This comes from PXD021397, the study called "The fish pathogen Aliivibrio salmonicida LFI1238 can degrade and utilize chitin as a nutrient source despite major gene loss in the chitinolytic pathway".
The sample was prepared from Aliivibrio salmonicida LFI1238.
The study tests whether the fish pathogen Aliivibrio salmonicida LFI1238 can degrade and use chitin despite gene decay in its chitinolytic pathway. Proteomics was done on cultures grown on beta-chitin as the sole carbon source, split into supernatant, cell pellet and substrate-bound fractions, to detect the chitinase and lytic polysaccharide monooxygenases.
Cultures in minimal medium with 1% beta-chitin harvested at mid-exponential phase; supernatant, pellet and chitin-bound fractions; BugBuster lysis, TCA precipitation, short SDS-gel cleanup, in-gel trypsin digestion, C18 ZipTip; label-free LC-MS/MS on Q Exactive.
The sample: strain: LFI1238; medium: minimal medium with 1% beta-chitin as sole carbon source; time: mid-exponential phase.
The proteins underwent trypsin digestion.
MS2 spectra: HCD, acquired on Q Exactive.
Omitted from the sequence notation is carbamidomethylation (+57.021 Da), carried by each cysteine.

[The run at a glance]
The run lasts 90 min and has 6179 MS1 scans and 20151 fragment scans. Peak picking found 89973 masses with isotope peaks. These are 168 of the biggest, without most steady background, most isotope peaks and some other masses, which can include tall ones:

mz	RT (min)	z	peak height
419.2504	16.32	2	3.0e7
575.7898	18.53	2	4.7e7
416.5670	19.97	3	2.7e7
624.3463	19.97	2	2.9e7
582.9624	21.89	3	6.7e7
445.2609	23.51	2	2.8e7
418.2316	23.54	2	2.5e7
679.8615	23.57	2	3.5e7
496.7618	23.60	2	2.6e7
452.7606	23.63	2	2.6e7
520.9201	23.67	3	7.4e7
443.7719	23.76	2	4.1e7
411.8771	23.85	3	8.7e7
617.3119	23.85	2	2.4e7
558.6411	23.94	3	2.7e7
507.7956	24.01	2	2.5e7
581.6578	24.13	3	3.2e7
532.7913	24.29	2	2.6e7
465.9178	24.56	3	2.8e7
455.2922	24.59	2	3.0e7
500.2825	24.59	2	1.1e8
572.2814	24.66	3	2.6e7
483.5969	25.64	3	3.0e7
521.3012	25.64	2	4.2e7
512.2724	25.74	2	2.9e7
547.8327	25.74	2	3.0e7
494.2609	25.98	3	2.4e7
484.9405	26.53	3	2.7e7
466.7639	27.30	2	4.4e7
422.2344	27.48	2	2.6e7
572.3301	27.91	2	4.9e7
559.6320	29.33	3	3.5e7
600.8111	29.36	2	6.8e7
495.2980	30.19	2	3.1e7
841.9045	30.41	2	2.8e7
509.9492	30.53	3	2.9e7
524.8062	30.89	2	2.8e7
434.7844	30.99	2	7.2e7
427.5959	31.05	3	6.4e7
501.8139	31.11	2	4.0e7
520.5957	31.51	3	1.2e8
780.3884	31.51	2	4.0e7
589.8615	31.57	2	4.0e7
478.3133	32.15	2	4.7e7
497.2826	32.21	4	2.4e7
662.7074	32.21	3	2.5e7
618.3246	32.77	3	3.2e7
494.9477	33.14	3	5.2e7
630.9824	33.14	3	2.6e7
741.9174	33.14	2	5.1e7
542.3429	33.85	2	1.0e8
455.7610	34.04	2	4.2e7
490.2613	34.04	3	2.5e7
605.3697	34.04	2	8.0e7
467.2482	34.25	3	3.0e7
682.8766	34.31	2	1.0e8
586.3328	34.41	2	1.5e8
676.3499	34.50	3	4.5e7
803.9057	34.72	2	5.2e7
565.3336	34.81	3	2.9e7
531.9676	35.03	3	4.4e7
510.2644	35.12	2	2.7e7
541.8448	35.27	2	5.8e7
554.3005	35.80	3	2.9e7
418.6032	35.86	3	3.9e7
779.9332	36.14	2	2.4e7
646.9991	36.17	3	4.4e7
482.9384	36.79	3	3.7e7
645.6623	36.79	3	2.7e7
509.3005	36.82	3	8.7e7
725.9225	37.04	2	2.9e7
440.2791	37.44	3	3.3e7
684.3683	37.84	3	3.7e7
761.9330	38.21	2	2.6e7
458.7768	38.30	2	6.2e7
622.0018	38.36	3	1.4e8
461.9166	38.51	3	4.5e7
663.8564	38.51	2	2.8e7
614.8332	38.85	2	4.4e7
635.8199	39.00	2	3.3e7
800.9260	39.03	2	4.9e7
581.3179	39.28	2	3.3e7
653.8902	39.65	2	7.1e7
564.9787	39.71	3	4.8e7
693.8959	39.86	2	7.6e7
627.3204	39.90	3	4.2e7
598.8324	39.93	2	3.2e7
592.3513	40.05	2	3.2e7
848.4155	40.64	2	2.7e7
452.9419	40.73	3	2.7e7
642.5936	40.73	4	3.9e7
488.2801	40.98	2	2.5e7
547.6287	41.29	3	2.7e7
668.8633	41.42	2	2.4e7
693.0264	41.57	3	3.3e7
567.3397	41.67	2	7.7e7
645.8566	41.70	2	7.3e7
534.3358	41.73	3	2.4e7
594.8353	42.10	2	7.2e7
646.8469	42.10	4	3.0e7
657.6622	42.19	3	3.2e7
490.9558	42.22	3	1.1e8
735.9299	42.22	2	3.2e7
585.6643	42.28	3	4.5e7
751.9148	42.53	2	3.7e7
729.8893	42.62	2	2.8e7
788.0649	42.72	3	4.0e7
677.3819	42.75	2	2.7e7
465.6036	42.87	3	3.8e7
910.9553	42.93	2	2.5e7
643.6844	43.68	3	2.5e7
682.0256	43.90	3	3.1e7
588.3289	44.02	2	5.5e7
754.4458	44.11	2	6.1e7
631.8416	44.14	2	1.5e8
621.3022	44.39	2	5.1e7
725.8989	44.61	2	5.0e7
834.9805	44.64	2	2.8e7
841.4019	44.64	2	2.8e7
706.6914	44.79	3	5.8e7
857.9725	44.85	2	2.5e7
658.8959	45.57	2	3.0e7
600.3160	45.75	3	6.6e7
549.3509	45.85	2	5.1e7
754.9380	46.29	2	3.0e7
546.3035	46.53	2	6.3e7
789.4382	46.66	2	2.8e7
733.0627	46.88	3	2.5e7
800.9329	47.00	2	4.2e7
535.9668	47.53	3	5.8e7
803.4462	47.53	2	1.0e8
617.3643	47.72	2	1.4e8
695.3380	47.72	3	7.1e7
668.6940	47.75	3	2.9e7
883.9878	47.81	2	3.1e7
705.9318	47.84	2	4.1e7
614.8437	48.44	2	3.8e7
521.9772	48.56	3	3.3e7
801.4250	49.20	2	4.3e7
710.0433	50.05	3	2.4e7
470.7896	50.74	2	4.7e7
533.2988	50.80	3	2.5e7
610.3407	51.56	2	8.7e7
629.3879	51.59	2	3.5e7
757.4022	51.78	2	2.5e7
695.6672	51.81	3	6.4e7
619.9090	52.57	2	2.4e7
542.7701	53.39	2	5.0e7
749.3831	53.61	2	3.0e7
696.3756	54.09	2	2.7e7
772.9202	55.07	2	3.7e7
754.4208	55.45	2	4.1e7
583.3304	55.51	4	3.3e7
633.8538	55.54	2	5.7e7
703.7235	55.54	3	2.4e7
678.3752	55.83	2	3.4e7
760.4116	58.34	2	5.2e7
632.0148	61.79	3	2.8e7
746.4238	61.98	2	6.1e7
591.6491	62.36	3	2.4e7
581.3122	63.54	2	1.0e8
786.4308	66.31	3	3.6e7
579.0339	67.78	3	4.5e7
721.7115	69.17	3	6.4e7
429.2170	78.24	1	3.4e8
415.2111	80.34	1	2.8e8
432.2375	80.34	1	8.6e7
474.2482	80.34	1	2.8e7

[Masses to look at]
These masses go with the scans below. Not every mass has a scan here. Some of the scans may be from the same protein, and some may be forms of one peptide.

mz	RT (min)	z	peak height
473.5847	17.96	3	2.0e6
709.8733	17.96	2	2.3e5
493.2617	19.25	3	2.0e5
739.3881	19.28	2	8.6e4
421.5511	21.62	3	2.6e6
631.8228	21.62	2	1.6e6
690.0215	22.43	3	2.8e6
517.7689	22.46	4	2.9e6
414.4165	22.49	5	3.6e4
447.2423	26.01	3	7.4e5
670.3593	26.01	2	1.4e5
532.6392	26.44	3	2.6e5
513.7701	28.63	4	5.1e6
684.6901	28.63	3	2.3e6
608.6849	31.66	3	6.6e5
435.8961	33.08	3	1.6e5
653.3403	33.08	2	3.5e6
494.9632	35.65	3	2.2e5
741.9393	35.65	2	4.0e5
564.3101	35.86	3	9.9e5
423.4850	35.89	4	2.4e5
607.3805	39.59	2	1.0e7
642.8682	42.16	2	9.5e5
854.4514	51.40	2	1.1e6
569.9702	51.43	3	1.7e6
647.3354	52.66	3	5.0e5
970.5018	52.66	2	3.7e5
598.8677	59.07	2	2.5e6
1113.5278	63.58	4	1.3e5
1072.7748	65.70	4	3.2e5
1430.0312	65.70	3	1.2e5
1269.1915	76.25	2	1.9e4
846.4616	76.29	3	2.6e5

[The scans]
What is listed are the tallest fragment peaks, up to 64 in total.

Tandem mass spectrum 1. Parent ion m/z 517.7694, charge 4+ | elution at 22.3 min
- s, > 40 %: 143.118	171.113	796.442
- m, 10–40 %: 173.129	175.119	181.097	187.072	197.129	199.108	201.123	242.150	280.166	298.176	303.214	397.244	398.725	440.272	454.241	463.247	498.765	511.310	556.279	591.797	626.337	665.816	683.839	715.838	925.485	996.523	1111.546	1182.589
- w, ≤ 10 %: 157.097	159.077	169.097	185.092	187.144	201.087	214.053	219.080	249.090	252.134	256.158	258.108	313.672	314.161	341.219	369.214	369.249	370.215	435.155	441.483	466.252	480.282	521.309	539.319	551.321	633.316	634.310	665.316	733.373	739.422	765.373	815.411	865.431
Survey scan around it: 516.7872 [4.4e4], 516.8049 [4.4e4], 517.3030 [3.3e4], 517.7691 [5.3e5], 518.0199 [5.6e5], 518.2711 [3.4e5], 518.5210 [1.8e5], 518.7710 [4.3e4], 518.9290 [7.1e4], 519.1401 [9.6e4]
Peaks accounted for:
143.118 a2
171.113 b2
796.442 y7
511.310 y4
626.337 y5
398.725 y7++
498.765 y9++
175.119 y1
591.797 y11++
181.097 int PT-H2O
199.108 int PT
280.166 int PTV-H2O
925.485 y8
242.150 b3
556.279 y10++
996.523 y9
298.176 int PTV
683.839 y13-CH4SO++
715.838 y13++
173.129 int TV-CO
303.214 y2
187.072 int AD
1182.589 y11
440.272 y3
201.123 int TV
463.247 y8++
397.244 int PTVV
454.241 y8-H2O++
665.816 y12++ isotope
1111.546 y10
256.158 y4++
733.373 y14-CH4SO++
765.373 y14++
665.316 y12++
633.316 y18+++
249.090 int TM[Oxidation]
258.108 int ADA
521.309 b6-H2O
159.077 int AD-CO
435.155 int TM[Oxidation]AD
313.672 y5++
219.080 int M[Oxidation]A
865.431 y16++
169.097 int AP
370.215 y6++
201.087 int AE
369.214 int APTV
539.319 b6
Best hit: GLAPTVVTM[Oxidation]ADAEGLDAHKR
Posterior probability: 99%
Protein: Histidinol dehydrogenase (hisD, B6EJ88)

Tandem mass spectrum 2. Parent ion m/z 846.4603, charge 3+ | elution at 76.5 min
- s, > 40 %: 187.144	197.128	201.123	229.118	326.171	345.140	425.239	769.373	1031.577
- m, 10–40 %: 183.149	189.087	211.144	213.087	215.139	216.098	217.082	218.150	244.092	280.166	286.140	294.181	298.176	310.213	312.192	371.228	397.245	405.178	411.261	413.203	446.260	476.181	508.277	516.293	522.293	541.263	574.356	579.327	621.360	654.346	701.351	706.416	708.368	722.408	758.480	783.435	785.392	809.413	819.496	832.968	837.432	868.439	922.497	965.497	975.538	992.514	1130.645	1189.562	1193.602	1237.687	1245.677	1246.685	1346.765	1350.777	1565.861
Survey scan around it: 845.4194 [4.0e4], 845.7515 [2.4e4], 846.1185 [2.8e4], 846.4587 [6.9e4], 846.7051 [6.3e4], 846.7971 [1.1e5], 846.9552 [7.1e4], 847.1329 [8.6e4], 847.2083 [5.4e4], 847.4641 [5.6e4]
Peaks accounted for:
1031.577 y9
326.171 int PVE
201.123 y2-NH3
425.239 int PVEV
187.144 a2
197.128 b2-H2O
294.181 b3-H2O
215.139 b2
413.203 int EVPS
516.293 y9++
701.351 int PDIFLD
706.416 y6
1246.685 y11 isotope
1245.677 y11
541.263 int PSLDQ
819.496 y7
446.260 y4
310.213 int IPV
411.261 b4
298.176 int PSL
312.192 b3
654.346 int PSLDQL
1130.645 y10
397.245 int VPSL
621.360 b6-H2O
522.293 b5-H2O
218.150 y2
280.166 int PSL-H2O
Best hit: TIPVEVPSLDQLDVPDIFLDIAK
Posterior probability: 90%
Protein: Twitching mobility protein PilT, type II/IV secretion system protein (pilT, B6EMV0)

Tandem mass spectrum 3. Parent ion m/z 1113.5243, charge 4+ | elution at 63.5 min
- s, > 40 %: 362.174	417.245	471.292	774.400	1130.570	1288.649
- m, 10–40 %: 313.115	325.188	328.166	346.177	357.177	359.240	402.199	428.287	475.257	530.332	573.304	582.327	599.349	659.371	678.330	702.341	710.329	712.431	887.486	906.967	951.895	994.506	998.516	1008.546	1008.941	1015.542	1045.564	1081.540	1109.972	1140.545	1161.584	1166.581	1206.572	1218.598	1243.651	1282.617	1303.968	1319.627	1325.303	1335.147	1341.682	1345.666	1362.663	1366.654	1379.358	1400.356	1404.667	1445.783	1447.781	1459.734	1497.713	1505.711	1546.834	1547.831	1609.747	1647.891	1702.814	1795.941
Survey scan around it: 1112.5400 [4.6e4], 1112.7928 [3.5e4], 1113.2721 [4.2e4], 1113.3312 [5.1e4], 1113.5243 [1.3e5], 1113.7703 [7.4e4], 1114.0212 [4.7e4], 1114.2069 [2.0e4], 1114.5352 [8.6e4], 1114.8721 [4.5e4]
Peaks accounted for:
1130.570 y9
774.400 y6
417.245 y3
887.486 y7
659.371 y5
1243.651 y10
1459.734 y12
328.166 int PFT-H2O
1015.542 y8
530.332 y4
357.177 int LNE
702.341 int PFTLNE
346.177 int PFT
998.516 y8-NH3
573.304 int PFTLN
951.895 b17++
1702.814 y14
678.330 y11-NH3++
Best hit: IQSGGCAIHCQDCSISQLCIPFTLNESELDQLDEIIER at M+2
Posterior probability: 85%
Protein: Fumarate and nitrate reduction regulatory protein (fnr, B6ELT8)

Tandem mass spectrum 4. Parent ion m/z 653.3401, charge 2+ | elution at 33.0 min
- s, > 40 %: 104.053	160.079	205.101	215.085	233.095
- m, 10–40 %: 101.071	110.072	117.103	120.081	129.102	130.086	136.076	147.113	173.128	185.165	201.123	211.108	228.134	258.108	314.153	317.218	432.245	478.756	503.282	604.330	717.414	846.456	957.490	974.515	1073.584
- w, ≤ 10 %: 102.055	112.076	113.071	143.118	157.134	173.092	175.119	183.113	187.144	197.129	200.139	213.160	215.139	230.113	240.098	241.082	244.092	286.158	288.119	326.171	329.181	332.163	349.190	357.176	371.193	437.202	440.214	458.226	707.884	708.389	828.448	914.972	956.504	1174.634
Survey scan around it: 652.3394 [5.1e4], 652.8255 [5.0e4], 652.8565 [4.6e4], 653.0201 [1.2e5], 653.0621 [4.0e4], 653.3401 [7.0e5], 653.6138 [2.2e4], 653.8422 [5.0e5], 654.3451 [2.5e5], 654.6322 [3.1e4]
Peaks accounted for:
215.085 b2-H2O
233.095 b2
205.101 a2
104.053 M immonium
846.456 y8
317.218 y3
314.153 b3-H2O
604.330 y6
129.102 y1-H2O
717.414 y7
173.128 int TV-CO
228.134 int VQ
147.113 y1
974.515 y9
957.490 y9-NH3
101.071 Q immonium
478.756 y9-H2O++
503.282 y5
201.123 int TV
258.108 int QE
432.245 y4
1073.584 y10
130.086 y1-NH3
357.176 int VQE
183.113 int TV-H2O
329.181 int TVQ
828.448 y8-H2O
332.163 b3
371.193 int QEL
458.226 int TVQE
102.055 E immonium
956.504 y9-H2O
187.144 int LT-CO
230.113 int QE-CO
215.139 int LT
244.092 int ADG
173.092 int TA
288.119 int TAD
1174.634 y11
240.098 int QE-H2O
197.129 int LT-H2O
200.139 int VQ-CO
Best hit: MTVQELTADGLK
Posterior probability: 99%
Protein: Histidinol dehydrogenase (hisD, B6EJ88)

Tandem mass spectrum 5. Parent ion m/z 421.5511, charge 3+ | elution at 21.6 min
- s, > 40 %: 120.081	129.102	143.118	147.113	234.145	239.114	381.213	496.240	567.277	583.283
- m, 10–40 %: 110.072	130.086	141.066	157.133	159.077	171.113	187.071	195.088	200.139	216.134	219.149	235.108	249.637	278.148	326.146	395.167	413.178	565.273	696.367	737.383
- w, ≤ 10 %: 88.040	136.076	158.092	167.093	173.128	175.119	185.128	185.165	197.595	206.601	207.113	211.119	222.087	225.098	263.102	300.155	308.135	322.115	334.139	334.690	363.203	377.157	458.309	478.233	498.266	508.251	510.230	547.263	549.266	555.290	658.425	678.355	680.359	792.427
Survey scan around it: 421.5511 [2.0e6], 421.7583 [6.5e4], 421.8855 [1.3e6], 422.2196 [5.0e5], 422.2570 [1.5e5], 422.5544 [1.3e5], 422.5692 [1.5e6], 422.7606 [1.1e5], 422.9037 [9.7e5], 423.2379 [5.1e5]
Peaks accounted for:
567.277 y5
120.081 F immonium
234.145 y2
381.213 y3
239.114 b2
583.283 b6
129.102 y1-H2O
143.118 int LG-CO
147.113 y1
496.240 y4
110.072 H immonium
235.108 int FS
565.273 b6-H2O
395.167 b4-H2O
171.113 int LG
216.134 y2-H2O
130.086 y1-NH3
413.178 b4
326.146 b3
187.071 int AD
737.383 y7
159.077 int AD-CO
696.367 b7
157.133 int LA-CO
555.290 a6
334.139 int ADF
225.098 int HS
508.251 b5-H2O
680.359 y6
185.128 int LA
549.266 y5-H2O
263.102 int DF
678.355 b7-H2O
308.135 b3-H2O
88.040 D immonium
300.155 int LAD
207.113 int FS-CO
363.203 y3-H2O
211.119 a2
478.233 y4-H2O
Best hit: THSSLGLADFSK
Posterior probability: 99%
Protein: Histidinol dehydrogenase (hisD, B6EJ88)

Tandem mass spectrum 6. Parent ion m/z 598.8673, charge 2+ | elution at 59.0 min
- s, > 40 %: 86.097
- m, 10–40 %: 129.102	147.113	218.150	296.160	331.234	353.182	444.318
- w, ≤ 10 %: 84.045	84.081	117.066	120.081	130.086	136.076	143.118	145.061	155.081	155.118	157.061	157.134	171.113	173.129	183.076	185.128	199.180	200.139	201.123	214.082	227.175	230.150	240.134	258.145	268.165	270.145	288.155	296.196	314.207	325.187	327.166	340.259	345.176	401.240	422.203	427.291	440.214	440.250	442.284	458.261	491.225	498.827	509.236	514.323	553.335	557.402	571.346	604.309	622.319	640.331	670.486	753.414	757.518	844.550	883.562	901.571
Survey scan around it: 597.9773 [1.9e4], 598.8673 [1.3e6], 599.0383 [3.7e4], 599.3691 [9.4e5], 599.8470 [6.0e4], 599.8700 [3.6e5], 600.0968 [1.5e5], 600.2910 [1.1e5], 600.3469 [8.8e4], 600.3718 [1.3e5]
Peaks accounted for:
86.097 L/I immonium
218.150 y2
296.160 b3
331.234 y3
147.113 y1
353.182 b4
129.102 y1-H2O
444.318 y4
268.165 a3
757.518 y7
557.402 y5
901.571 y9
84.081 K-NH3 immonium
145.061 int GS
130.086 y1-NH3
314.207 y3-NH3
171.113 int LG
227.175 int LL
201.123 y2-NH3
622.319 b7-H2O
844.550 y8
670.486 y6
422.203 b5-H2O
440.214 b5
200.139 y2-H2O
427.291 y4-NH3
183.076 b2
442.284 y9-H2O++
509.236 b6-H2O
199.180 int LL-CO
155.081 a2
258.145 int LGS
340.259 int LLI
240.134 int LGS-H2O
270.145 int SSL-H2O
883.562 y9-H2O
401.240 int SSLL
157.134 int AL-CO
143.118 int LG-CO
185.128 int AL
117.066 int GS-CO
288.155 int SSL
498.827 y10-H2O++
640.331 b7
84.045 a1
325.187 a4
345.176 int LGSS
753.414 b8
Best hit: [Gln->pyro-Glu]-QALGSSLLIIAK
Posterior probability: 99%
Protein: Histidinol dehydrogenase (hisD, B6EJ88)

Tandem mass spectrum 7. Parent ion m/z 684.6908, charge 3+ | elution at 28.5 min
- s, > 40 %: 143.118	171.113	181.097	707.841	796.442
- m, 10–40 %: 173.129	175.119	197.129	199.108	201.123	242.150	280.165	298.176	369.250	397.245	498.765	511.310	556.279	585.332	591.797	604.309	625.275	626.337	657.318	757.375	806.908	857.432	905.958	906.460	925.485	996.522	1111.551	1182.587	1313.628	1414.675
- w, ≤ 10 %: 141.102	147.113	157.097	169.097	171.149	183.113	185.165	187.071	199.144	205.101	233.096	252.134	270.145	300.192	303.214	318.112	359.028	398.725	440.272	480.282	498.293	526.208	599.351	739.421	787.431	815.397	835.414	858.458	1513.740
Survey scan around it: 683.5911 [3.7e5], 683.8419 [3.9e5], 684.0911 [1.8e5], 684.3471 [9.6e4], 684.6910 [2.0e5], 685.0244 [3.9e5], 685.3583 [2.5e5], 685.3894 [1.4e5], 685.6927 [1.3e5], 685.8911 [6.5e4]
Relative to scan 1, this peptide measures about 16.00 Da lighter. The peaks in common include scan 1's y7++, y8, y9, y9++, y10, y10++, y11 and y11++. Moved by the same mass, divided by the ion's charge: that scan's y12++ to 657.318, y13++ to 707.841, y14++ to 757.375, y16++ to 857.432.
Peaks accounted for:
171.113 b2
143.118 a2
796.442 y7
707.841 y13++
181.097 int PT-H2O
511.310 y4
199.108 int PT
280.165 int PTV-H2O
1182.587 y11
757.375 y14++
298.176 int PTV
996.522 y9
1111.551 y10
175.119 y1
173.129 int TV-CO
806.908 y15++
1414.675 y13
626.337 y5
925.485 y8
201.123 int TV
857.432 y16++
906.460 y17++ isotope
657.318 y12++
591.797 y11++
242.150 b3
604.309 y17+++
905.958 y17++
397.245 int PTVV
498.765 y9++
556.279 y10++
303.214 y2
398.725 y7++
440.272 y3
183.113 int TV-H2O
171.149 int VV-CO
141.102 int AP-CO
300.192 int TVV
205.101 int TM-CO
1513.740 y14
169.097 int AP
252.134 int APT-H2O
233.096 int TM
199.144 int VV
498.293 int PTVVT
270.145 int APT
187.071 int AD
318.112 int MAD
Best hit: GLAPTVVTMADAEGLDAHKR
Posterior probability: 99%
Protein: Histidinol dehydrogenase (hisD, B6EJ88)

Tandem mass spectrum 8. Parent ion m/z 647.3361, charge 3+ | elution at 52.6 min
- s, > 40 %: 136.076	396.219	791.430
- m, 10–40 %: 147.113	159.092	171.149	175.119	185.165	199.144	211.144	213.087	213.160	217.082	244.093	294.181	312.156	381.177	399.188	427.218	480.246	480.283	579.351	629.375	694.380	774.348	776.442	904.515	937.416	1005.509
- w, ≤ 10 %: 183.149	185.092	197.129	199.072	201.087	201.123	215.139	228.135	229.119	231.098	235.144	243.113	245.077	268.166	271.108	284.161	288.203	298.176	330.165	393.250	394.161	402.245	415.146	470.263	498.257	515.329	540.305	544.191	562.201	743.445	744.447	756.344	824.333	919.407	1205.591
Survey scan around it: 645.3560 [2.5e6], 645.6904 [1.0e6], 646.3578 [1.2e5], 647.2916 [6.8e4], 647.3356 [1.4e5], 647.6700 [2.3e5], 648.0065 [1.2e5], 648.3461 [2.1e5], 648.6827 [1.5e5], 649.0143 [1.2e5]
Peaks accounted for:
791.430 y7
136.076 Y immonium
396.219 y7++
185.165 a2
213.087 int PD
312.156 int PDV
579.351 y5
294.181 y2
147.113 y1
774.348 b7
904.515 y8
937.416 b8
480.283 y4
399.188 int PDVS
213.160 b2
217.082 int DT
211.144 int IP
694.380 y6
183.149 int IP-CO
498.257 int PDVSV
229.119 int ID
201.123 int ID-CO
919.407 b8-H2O
756.344 b7-H2O
330.165 int IDT
393.250 y3
185.092 int PD-CO
231.098 int TE
394.161 int TEY
199.072 int DT-H2O
197.129 y3++
Best hit: VIDTDTEYVIPDVSVFK
Posterior probability: 99%
Protein: RNA polymerase sigma-54 factor (rpoN, B6EMA2)

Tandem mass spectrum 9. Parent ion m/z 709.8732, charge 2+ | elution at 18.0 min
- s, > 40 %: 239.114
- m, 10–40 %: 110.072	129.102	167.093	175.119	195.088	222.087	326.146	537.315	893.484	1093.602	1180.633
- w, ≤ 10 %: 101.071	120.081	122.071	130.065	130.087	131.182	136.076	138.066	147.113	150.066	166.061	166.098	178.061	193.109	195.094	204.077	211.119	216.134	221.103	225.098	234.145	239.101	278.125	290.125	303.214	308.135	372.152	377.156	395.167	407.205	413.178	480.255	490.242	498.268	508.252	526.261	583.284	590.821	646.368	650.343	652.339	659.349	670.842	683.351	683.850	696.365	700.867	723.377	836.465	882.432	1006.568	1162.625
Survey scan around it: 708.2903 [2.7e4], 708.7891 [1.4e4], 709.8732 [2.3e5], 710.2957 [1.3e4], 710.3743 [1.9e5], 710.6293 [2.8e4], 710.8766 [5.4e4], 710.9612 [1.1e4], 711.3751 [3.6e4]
Compared with scan 5, this peptide measures about 156.10 Da heavier. Shared peaks include that scan's b2, b3, b4, b6 and b7. Moved by the same mass: scan 5's y1 to 303.214 (y2 here), y3 to 537.315 (y4 here), y4 to 652.339 (y5 here), y5 to 723.377 (y6 here), y6 to 836.465 (y7 here).
Peaks accounted for:
239.114 b2
1180.633 y11
110.072 H immonium
893.484 y8
175.119 y1
537.315 y4
326.146 b3
1093.602 y10
700.867 prec-H2O++
211.119 a2
723.377 y6
308.135 b3-H2O
395.167 b4-H2O
1006.568 y9
221.103 b2-H2O
508.252 b5-H2O
650.343 y12-H2O++
659.349 y12++
1162.625 y11-H2O
836.465 y7
652.339 y5
225.098 int HS
413.178 b4
526.261 b5
120.081 F immonium
882.432 b9
216.134 int SK
590.821 y11++
696.365 b7
303.214 y2
498.268 a5
583.284 b6
Best hit: THSSLGLADFSKR
Posterior probability: 99%
Protein: Histidinol dehydrogenase (hisD, B6EJ88)

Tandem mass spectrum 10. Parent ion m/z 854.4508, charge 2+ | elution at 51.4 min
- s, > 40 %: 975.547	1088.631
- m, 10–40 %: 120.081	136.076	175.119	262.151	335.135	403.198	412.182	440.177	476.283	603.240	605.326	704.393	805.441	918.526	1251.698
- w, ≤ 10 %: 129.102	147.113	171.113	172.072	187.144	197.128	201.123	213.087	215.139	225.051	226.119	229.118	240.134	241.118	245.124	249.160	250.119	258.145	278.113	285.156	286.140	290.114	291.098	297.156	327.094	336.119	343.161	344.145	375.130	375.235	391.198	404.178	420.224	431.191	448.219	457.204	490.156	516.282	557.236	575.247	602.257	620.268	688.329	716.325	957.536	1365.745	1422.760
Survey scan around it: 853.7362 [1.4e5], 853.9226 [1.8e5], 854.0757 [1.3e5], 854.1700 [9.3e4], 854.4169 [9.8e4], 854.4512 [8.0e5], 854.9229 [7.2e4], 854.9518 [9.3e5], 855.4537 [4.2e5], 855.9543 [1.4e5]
Peaks accounted for:
975.547 y9
1088.631 y10
805.441 y7
440.177 b5-NH3
476.283 y4
1251.698 y11
918.526 y8
704.393 y6
605.326 y5
136.076 Y immonium
335.135 int GNY
175.119 y1
603.240 b6-NH3
262.151 y2
285.156 int IGN
448.219 int IGNY
201.123 int TV
286.140 b3
187.144 int LT-CO
620.268 b6
172.072 int GN
1422.760 y13
250.119 int NY-CO
957.536 y9-H2O
343.161 b4
716.325 b7-NH3
278.113 int NY
171.113 int IG
1365.745 y12
215.139 int LT
375.235 y3
229.118 int DI
457.204 b5
245.124 y2-NH3
602.257 b6-H2O
258.145 a3
197.128 int LT-H2O
391.198 int NYL
Best hit: GDIGNYLGLTVETISR
Posterior probability: 99%
Protein: Fumarate and nitrate reduction regulatory protein (fnr, B6ELT8)

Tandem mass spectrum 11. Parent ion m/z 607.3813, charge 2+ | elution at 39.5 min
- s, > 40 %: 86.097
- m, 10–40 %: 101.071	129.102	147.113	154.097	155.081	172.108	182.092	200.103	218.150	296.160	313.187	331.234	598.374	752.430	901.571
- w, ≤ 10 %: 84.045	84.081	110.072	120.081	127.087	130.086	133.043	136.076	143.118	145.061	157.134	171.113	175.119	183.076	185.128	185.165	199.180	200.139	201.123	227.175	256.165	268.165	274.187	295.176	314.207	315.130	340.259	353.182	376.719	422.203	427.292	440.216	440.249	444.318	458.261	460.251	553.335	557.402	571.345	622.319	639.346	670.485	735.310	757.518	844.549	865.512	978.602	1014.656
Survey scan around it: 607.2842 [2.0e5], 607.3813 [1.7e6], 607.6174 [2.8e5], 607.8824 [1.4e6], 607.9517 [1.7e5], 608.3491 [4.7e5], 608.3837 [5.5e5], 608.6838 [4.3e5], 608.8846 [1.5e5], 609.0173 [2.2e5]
Compared with scan 6, this peptide measures about 17.03 Da heavier. Recurring here: scan 6's y2, y3, y4, y5, y6, y7, y8 and y9. Shifted by that mass: that scan's b2 to 200.103, b3 to 313.187.
Peaks accounted for:
86.097 L/I immonium
172.108 a2
218.150 y2
182.092 b2-H2O
200.103 b2
147.113 y1
331.234 y3
129.102 y1-H2O
296.160 b3-NH3
101.071 a1
598.374 prec-H2O++
901.571 y9
313.187 b3
752.430 b8-H2O
84.045 Q-NH3 immonium
84.081 K-NH3 immonium
130.086 y1-NH3
444.318 y4
157.134 int AL-CO
865.512 b9-H2O
183.076 b2-NH3
557.402 y5
353.182 b4-NH3
1014.656 y10
757.518 y7
200.139 y2-H2O
844.549 y8
227.175 int LL
185.128 int AL
295.176 b3-H2O
639.346 b7-H2O
201.123 y2-NH3
314.207 y3-NH3
171.113 int LG
199.180 int LL-CO
670.485 y6
143.118 int LG-CO
340.259 int LLI
427.292 y4-NH3
440.216 b5-NH3
145.061 int GS
978.602 b10-H2O
Best hit: QALGSSLLIIAK
Posterior probability: 99%
Protein: Histidinol dehydrogenase (hisD, B6EJ88)

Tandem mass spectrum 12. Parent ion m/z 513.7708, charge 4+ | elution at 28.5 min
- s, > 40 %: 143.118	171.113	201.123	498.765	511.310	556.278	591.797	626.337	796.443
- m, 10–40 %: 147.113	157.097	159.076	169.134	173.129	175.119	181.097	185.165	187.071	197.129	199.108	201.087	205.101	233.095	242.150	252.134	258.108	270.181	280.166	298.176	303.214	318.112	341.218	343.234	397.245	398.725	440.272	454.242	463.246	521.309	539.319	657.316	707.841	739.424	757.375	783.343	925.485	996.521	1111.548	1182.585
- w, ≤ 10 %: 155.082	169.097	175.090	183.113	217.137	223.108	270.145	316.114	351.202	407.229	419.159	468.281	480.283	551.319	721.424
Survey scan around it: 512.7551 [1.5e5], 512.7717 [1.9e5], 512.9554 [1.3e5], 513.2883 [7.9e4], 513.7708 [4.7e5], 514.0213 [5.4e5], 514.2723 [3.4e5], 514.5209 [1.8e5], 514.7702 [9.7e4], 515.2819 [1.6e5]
Same neutral mass as scan 7, at another charge and at about the same time. The peaks in common include that scan's y9++, y10, y10++, y11, y11++, y12++, y13++ and y14++.
Peaks accounted for:
143.118 a2
171.113 b2
796.443 y7
591.797 y11++
511.310 y4
201.123 int TV
626.337 y5
498.765 y9++
556.278 y10++
175.119 y1
181.097 int PT-H2O
398.725 y7++
205.101 int TM-CO
925.485 y8
187.071 int AD
280.166 int PTV-H2O
199.108 int PT
657.316 y12++
298.176 int PTV
707.841 y13++
233.095 int TM
1182.585 y11
1111.548 y10
996.521 y9
242.150 b3
258.108 int ADA
159.076 int AD-CO
303.214 y2
521.309 b6-H2O
463.246 y8++
440.272 y3
173.129 int TV-CO
757.375 y14++
201.087 int AE
539.319 b6
397.245 int PTVV
318.112 int MAD
454.242 y8-H2O++
252.134 int APT-H2O
183.113 int TV-H2O
270.145 int APT
316.114 int DAE
721.424 b8-H2O
169.097 int AP
419.159 int TMAD
Best hit: GLAPTVVTMADAEGLDAHKR
Posterior probability: 99%
Protein: Histidinol dehydrogenase (hisD, B6EJ88)

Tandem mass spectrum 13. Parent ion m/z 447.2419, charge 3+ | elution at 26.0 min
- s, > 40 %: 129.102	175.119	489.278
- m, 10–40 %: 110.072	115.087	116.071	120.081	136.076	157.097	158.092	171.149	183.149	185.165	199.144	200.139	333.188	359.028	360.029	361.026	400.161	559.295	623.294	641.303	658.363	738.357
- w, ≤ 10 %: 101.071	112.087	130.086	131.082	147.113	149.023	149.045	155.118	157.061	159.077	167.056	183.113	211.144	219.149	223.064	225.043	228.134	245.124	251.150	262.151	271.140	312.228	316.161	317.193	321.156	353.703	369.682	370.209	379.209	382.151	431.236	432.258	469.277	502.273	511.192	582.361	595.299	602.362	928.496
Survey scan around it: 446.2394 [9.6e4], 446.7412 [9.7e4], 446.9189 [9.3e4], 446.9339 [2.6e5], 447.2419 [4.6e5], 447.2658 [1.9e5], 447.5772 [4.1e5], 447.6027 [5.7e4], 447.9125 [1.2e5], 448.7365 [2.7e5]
Peaks accounted for:
489.278 y5
175.119 y1
129.102 int GV-CO
333.188 y3
120.081 F immonium
110.072 H immonium
641.303 b5
183.149 int PL-CO
400.161 int HFD
158.092 y1-NH3
157.097 int GV
623.294 b5-H2O
738.357 b6
432.258 y4
321.156 b5++
245.124 y2-NH3
369.682 b6++
316.161 y3-NH3
262.151 y2
211.144 int PL
379.209 b3
101.071 Q immonium
112.087 R-NH3 immonium
602.362 y6
159.077 int AS
131.082 int AS-CO
228.134 int GVA
Best hit: IQHFDPLGVASR
Posterior probability: 99%
Protein: RNA polymerase sigma-54 factor (rpoN, B6EMA2)
Likely also present: VVIVGGGVVGANAAR (3+, m/z 446.93): b2 199.144, b3 312.228, y3 317.193, y4 431.236, y5 502.273, y6 559.295, b7 582.361, y7 658.363, y11 928.496

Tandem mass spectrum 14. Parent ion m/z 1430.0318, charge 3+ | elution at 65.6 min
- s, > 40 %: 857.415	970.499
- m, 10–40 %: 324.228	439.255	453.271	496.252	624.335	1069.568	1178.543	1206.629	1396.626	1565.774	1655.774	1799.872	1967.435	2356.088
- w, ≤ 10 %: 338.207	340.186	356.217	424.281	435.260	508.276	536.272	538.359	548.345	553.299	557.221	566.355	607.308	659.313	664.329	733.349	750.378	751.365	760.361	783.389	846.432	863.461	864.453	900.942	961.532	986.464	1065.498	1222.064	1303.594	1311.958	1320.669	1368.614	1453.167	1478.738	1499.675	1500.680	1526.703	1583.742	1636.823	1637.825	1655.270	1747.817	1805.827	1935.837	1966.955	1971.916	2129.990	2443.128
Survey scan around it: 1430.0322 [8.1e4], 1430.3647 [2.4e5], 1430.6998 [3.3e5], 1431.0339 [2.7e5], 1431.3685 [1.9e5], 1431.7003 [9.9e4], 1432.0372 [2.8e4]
Peaks accounted for:
857.415 y7
970.499 y8
439.255 int PLLD
324.228 int LLP
1799.872 y16
1396.626 y26++
1069.568 y9
1178.543 y22++
1655.774 y31++ isotope
624.335 int PLLDNA
496.252 y4
453.271 b4
1565.774 y14
1206.629 y10
2356.088 y22
566.355 b5
1526.703 y28++
1222.064 y23++
1971.916 y18
435.260 b4-H2O
356.217 b3
659.313 y5
1453.167 y27++
1478.738 y13
553.299 int PLLDN
1065.498 y20++
338.207 b3-H2O
1303.594 y24++
548.345 b5-H2O
961.532 b9-H2O
2443.128 y23
1655.270 y31++
986.464 y18++
1747.817 y33++
1320.669 y11
2129.990 y20
538.359 a5
760.361 y6
557.221 int PESAGD
783.389 y14++
Best hit: ELLPLLDNAGSIFLGEYSPESAGDYASGTNHVLPTYGYTR
Posterior probability: 99%
Protein: Histidinol dehydrogenase (hisD, B6EJ88)

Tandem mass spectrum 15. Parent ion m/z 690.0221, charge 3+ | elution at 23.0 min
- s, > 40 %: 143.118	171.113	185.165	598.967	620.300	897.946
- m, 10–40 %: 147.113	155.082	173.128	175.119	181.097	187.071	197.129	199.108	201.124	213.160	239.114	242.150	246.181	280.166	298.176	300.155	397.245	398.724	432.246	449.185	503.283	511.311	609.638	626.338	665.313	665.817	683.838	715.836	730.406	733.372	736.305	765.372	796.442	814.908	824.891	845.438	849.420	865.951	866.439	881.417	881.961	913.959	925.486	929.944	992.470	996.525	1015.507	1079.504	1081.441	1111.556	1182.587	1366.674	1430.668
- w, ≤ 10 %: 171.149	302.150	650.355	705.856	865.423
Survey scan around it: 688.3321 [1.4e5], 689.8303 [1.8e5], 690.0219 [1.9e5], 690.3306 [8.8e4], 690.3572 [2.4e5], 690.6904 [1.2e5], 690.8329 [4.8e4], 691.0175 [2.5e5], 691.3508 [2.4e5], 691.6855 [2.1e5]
The same neutral mass as scan 1, in a different charge state. Recurring here: that scan's y8, y9, y10, y11, y12++, y13++, y14++ and y16++.
Peaks accounted for:
171.113 b2
143.118 a2
715.836 y13++
796.442 y7
765.372 y14++
511.311 y4
175.119 y1
280.166 int PTV-H2O
298.176 int PTV
814.908 y15++
242.150 b3
733.372 y14-CH4SO++
1111.556 y10
626.338 y5
1182.587 y11
996.525 y9
913.959 y17++
609.638 y17+++
925.486 y8
683.838 y13-CH4SO++
397.245 int PTVV
398.724 y7++
300.155 int EGL
1430.668 y13
881.961 y17-CH4SO++
665.817 y12++ isotope
665.313 y12++
1366.674 y13-CH4SO
865.423 y16++
Best hit: GLAPTVVTM[Oxidation]ADAEGLDAHKR
Posterior probability: 99%
Protein: Histidinol dehydrogenase (hisD, B6EJ88)

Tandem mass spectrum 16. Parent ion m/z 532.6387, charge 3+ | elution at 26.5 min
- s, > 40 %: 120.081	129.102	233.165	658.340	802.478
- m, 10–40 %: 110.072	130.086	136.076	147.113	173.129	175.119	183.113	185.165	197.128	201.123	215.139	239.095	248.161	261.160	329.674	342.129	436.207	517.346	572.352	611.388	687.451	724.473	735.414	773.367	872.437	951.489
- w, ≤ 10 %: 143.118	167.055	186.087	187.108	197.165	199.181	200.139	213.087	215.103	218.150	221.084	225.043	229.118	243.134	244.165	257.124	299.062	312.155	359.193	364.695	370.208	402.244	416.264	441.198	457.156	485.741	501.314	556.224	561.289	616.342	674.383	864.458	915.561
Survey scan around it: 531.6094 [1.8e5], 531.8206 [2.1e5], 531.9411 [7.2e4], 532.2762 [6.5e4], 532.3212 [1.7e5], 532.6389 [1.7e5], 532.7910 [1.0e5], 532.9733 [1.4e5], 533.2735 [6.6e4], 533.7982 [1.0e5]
Peaks accounted for:
129.102 y1-H2O
658.340 y6
611.388 b6
147.113 y1
201.123 y2-NH3
329.674 y6++
130.086 y1-NH3
773.367 y7
724.473 b7
872.437 y8
342.129 int PDE
441.198 int PDEV
218.150 y2
200.139 y2-H2O
370.208 int IAQG
457.156 int DPDE
312.155 int VDP
561.289 y5
257.124 int AQG
Best hit: KIIAQGLVDPDEVAK
Posterior probability: 99%
Protein: Twitching mobility protein PilT, type II/IV secretion system protein (pilT, B6EMV0)
Likely also present: FLDGLTIRK (2+, m/z 531.82): b2 261.160, y4 517.346, y6 687.451, y7 802.478, y8 915.561

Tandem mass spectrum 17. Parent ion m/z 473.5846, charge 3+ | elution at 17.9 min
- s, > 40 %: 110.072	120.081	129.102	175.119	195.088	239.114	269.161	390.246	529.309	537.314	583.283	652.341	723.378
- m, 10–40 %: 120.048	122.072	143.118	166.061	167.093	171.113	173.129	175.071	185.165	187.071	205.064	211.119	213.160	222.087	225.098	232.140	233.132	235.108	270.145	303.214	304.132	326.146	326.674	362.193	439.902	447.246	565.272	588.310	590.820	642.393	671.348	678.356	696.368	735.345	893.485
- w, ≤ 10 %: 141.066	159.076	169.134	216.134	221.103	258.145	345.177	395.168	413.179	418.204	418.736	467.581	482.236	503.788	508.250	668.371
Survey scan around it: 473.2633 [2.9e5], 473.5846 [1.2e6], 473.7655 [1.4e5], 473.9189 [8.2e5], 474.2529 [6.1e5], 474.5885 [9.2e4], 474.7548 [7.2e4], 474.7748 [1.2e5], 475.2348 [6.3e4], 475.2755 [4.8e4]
The same neutral mass as scan 9, in a different charge state and at about the same time. Shared peaks include that scan's b7, y1, y2, y4, y5, y6, y8 and y11++.
Peaks accounted for:
239.114 b2
537.314 y4
652.341 y5
723.378 y6
120.081 F immonium
175.119 y1
583.283 b6
390.246 y3
110.072 H immonium
269.161 y4++
565.272 b6-H2O
362.193 y6++
893.485 y8
326.674 y5++
696.368 b7
143.118 int LG-CO
447.246 y8++
171.113 int LG
235.108 int FS
590.820 y11++
211.119 a2
678.356 b7-H2O
326.146 b3
303.214 y2
187.071 int AD
439.902 y12+++
175.071 int SS
225.098 int HS
508.250 b5-H2O
418.736 y7++
159.076 int AD-CO
345.177 int SSLG
221.103 b2-H2O
395.168 b4-H2O
668.371 a7
413.179 b4
503.788 y9++
258.145 int SLG
216.134 int SK
467.581 prec-H2O+++
Best hit: THSSLGLADFSKR
Posterior probability: 99%
Protein: Histidinol dehydrogenase (hisD, B6EJ88)

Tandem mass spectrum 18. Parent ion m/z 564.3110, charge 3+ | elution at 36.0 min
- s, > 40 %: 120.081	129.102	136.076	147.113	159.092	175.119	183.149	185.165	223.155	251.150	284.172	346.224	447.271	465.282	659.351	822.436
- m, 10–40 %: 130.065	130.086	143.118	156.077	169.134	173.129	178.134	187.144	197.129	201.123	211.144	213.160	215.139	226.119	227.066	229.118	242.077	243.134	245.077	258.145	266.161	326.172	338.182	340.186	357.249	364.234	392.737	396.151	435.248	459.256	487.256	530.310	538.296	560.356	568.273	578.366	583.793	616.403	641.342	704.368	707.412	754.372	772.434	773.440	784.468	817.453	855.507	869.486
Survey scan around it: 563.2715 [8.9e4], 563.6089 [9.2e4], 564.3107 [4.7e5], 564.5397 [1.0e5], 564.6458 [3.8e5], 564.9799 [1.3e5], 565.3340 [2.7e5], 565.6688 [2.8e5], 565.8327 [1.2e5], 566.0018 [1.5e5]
Peaks accounted for:
129.102 y1-H2O
120.081 F immonium
251.150 b2
223.155 a2
183.149 int PI-CO
822.436 b7
659.351 y5
284.172 y2
447.271 b4-H2O
147.113 y1
465.282 b4
346.224 b3-H2O
266.161 y2-H2O
435.248 y7++
869.486 y7
215.139 int LT
197.129 int LT-H2O
578.366 b5
560.356 b5-H2O
130.086 y1-NH3
772.434 y6
211.144 int PI
187.144 int LT-CO
364.234 b3
530.310 y4
641.342 y5-H2O
243.134 int IE
227.066 int ED-H2O
245.077 int ED
326.172 int DPI
707.412 b6
340.186 int PIE
487.256 int PIEF
Best hit: HILTIEDPIEFVHK
Posterior probability: 99%
Protein: Twitching mobility protein PilT, type II/IV secretion system protein (pilT, B6EMV0)

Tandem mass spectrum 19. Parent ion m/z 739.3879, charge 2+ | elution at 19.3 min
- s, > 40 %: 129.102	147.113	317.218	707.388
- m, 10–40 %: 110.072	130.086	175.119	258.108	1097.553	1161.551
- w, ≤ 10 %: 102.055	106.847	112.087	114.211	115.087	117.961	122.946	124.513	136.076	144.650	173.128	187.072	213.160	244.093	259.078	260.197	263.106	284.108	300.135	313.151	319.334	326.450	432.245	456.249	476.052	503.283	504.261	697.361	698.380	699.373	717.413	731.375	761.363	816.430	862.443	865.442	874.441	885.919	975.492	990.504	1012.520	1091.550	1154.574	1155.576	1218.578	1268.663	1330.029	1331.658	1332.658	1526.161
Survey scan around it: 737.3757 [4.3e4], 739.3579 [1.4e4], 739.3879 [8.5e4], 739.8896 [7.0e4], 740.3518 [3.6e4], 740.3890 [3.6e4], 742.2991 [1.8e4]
Against scan 4, this peptide measures about 172.10 Da heavier. Shared peaks include scan 4's y1, y3, y4, y5 and y7. Shifted by that mass: that scan's b3 to 504.261 (b4 here).
Peaks accounted for:
707.388 prec-CH4SO++
147.113 y1
317.218 y3
129.102 y1-H2O
130.086 y1-NH3
1097.553 b10-CH4SO
1161.551 b10
260.197 y2
432.245 y4
503.283 y5
697.361 b6-CH4SO
504.261 b4
975.492 b8
244.093 int ADG
717.413 y7
874.441 b7
1218.578 b11
1155.576 b11-CH4SO isotope
1154.574 b11-CH4SO
1331.658 b12
761.363 b6
112.087 R-NH3 immonium
102.055 E immonium
Best hit: RM[Oxidation]TVQELTADGLK
Posterior probability: 99%
Protein: Histidinol dehydrogenase (hisD, B6EJ88)
Likely also present: AADMTGADIEAMKR (2+, m/z 740.35): y1 175.119, b3 258.108, y7 862.443, y9 990.504, y10 1091.550

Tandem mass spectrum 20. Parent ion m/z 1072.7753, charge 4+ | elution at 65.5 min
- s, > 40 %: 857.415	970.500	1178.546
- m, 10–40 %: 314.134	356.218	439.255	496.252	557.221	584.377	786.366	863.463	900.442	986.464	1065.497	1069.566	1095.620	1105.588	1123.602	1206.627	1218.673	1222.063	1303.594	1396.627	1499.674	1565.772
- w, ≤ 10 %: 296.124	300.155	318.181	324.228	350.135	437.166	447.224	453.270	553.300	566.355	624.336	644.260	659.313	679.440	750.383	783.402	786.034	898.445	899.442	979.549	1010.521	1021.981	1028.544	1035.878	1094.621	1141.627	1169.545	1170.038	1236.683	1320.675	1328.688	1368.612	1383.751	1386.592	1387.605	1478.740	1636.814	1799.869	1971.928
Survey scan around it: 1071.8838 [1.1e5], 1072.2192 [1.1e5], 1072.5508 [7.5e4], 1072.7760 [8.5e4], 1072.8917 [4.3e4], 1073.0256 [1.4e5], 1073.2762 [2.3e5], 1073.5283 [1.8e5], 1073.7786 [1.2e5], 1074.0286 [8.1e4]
Same neutral mass as scan 14, at another charge and at about the same time. The peaks in common include scan 14's y16, y18, y18++, y20++, y22++, y23++, y24++ and y26++.
Peaks accounted for:
857.415 y7
970.500 y8
1178.546 y22++
1222.063 y23++
439.255 int PLLD
1069.566 y9
1065.497 y20++
986.464 y18++
356.218 b3
786.366 y22+++ isotope
314.134 int SPE
1105.588 b11-H2O
900.442 y16++
1396.627 y26++
557.221 int PESAGD
496.252 y4
1206.627 y10
1218.673 b12-H2O
1303.594 y24++
1123.602 b11
1565.772 y14
1170.038 y22-NH3++
624.336 int PLLDNA
324.228 int LLP
679.440 b6
566.355 b5
553.300 int PLLDN
1799.869 y16
1383.751 b13
1236.683 b12
300.155 int LGE
1636.814 y15
1478.740 y13
786.034 y22+++
1021.981 y19++
659.313 y5
296.124 int SPE-H2O
453.270 b4
447.224 int FLGE
350.135 int GEY
1320.675 y11
437.166 int GEYS
318.181 int FLG
1971.928 y18
979.549 b9
1169.545 y22-H2O++
Best hit: ELLPLLDNAGSIFLGEYSPESAGDYASGTNHVLPTYGYTR
Posterior probability: 99%
Protein: Histidinol dehydrogenase (hisD, B6EJ88)

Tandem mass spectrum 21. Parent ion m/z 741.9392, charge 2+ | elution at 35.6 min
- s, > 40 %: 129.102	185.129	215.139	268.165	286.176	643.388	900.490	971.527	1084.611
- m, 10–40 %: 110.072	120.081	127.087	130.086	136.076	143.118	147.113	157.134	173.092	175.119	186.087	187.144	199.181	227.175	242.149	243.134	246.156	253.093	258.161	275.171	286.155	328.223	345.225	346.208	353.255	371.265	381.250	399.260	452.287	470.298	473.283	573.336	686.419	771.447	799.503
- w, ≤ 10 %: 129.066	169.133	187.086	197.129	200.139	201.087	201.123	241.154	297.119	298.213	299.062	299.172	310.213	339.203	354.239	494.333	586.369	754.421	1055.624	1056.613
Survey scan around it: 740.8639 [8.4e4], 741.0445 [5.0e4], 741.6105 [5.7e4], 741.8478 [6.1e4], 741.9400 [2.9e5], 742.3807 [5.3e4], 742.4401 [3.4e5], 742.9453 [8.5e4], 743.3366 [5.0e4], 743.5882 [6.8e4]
Peaks accounted for:
971.527 y9
268.165 b3-H2O
286.176 b3
900.490 y8
215.139 int TL
185.129 b2
643.388 y6
1084.611 y10
175.119 y1
771.447 y7
187.144 int TL-CO
399.260 b4
157.134 a2
381.250 b4-H2O
227.175 int LL
246.156 y2
199.181 int LL-CO
473.283 y4
371.265 a4
186.087 int QG
173.092 int AT
345.225 y3
328.223 int TLL
242.149 int IQ
298.213 int LLA
197.129 int TL-H2O
310.213 int TLL-H2O
201.087 int AE
299.172 int QGI
494.333 b5-H2O
586.369 y5
754.421 y7-NH3
Best hit: IATLLAEQGIQVAR
Posterior probability: 99%
Protein: RNA polymerase sigma-54 factor (rpoN, B6EMA2)

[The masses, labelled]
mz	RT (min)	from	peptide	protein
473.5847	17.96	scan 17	THSSLGLADFSKR	hisD
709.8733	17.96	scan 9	THSSLGLADFSKR	hisD
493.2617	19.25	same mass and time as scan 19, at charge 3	RM[Oxidation]TVQELTADGLK	hisD
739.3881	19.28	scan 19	RM[Oxidation]TVQELTADGLK	hisD
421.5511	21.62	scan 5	THSSLGLADFSK	hisD
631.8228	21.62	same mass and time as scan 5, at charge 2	THSSLGLADFSK	hisD
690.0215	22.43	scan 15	GLAPTVVTM[Oxidation]ADAEGLDAHKR	hisD
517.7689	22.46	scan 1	GLAPTVVTM[Oxidation]ADAEGLDAHKR	hisD
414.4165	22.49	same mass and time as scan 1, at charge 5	GLAPTVVTM[Oxidation]ADAEGLDAHKR	hisD
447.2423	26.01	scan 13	IQHFDPLGVASR	rpoN
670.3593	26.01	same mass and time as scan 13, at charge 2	IQHFDPLGVASR	rpoN
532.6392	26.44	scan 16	KIIAQGLVDPDEVAK	pilT
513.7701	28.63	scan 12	GLAPTVVTMADAEGLDAHKR	hisD
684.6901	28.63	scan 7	GLAPTVVTMADAEGLDAHKR	hisD
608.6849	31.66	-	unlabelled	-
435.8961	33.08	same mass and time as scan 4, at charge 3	MTVQELTADGLK	hisD
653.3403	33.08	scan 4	MTVQELTADGLK	hisD
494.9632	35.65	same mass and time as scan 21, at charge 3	IATLLAEQGIQVAR	rpoN
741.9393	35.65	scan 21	IATLLAEQGIQVAR	rpoN
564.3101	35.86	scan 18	HILTIEDPIEFVHK	pilT
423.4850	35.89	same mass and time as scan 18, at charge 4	HILTIEDPIEFVHK	pilT
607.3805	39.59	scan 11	QALGSSLLIIAK	hisD
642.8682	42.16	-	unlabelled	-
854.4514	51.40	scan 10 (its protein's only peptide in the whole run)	GDIGNYLGLTVETISR	fnr (rests on one peptide)
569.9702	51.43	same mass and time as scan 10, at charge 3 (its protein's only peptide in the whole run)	GDIGNYLGLTVETISR	fnr (rests on one peptide)
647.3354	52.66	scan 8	VIDTDTEYVIPDVSVFK	rpoN
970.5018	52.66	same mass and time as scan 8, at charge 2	VIDTDTEYVIPDVSVFK	rpoN
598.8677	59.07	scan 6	[Gln->pyro-Glu]-QALGSSLLIIAK	hisD
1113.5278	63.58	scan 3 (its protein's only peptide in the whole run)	IQSGGCAIHCQDCSISQLCIPFTLNESELDQLDEIIER at M+2	fnr (rests on one peptide)
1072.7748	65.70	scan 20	ELLPLLDNAGSIFLGEYSPESAGDYASGTNHVLPTYGYTR	hisD
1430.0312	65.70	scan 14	ELLPLLDNAGSIFLGEYSPESAGDYASGTNHVLPTYGYTR	hisD
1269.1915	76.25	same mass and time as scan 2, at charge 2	TIPVEVPSLDQLDVPDIFLDIAK	pilT
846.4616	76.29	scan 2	TIPVEVPSLDQLDVPDIFLDIAK	pilT

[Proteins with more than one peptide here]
- Scans 1, 4, 5, 6, 7, 9, 11, 12, 14, 15, 17, 19 and 20: 7 peptides of Histidinol dehydrogenase (hisD, B6EJ88). These scans cover residues 297-308 and 334-418 of its 431 residues.
- Scans 2, 16 and 18: 3 peptides of Twitching mobility protein PilT, type II/IV secretion system protein (pilT, B6EMV0). These scans cover residues 98-120, 154-167 and 322-336 of its 345 residues.
- Scans 3 and 10: 2 peptides of Fumarate and nitrate reduction regulatory protein (fnr, B6ELT8). These scans cover residues 11-48 and 198-213 of its 250 residues.
- Scans 8, 13 and 21: 3 peptides of RNA polymerase sigma-54 factor (rpoN, B6EMA2). These scans cover residues 194-205, 276-292 and 454-467 of its 489 residues.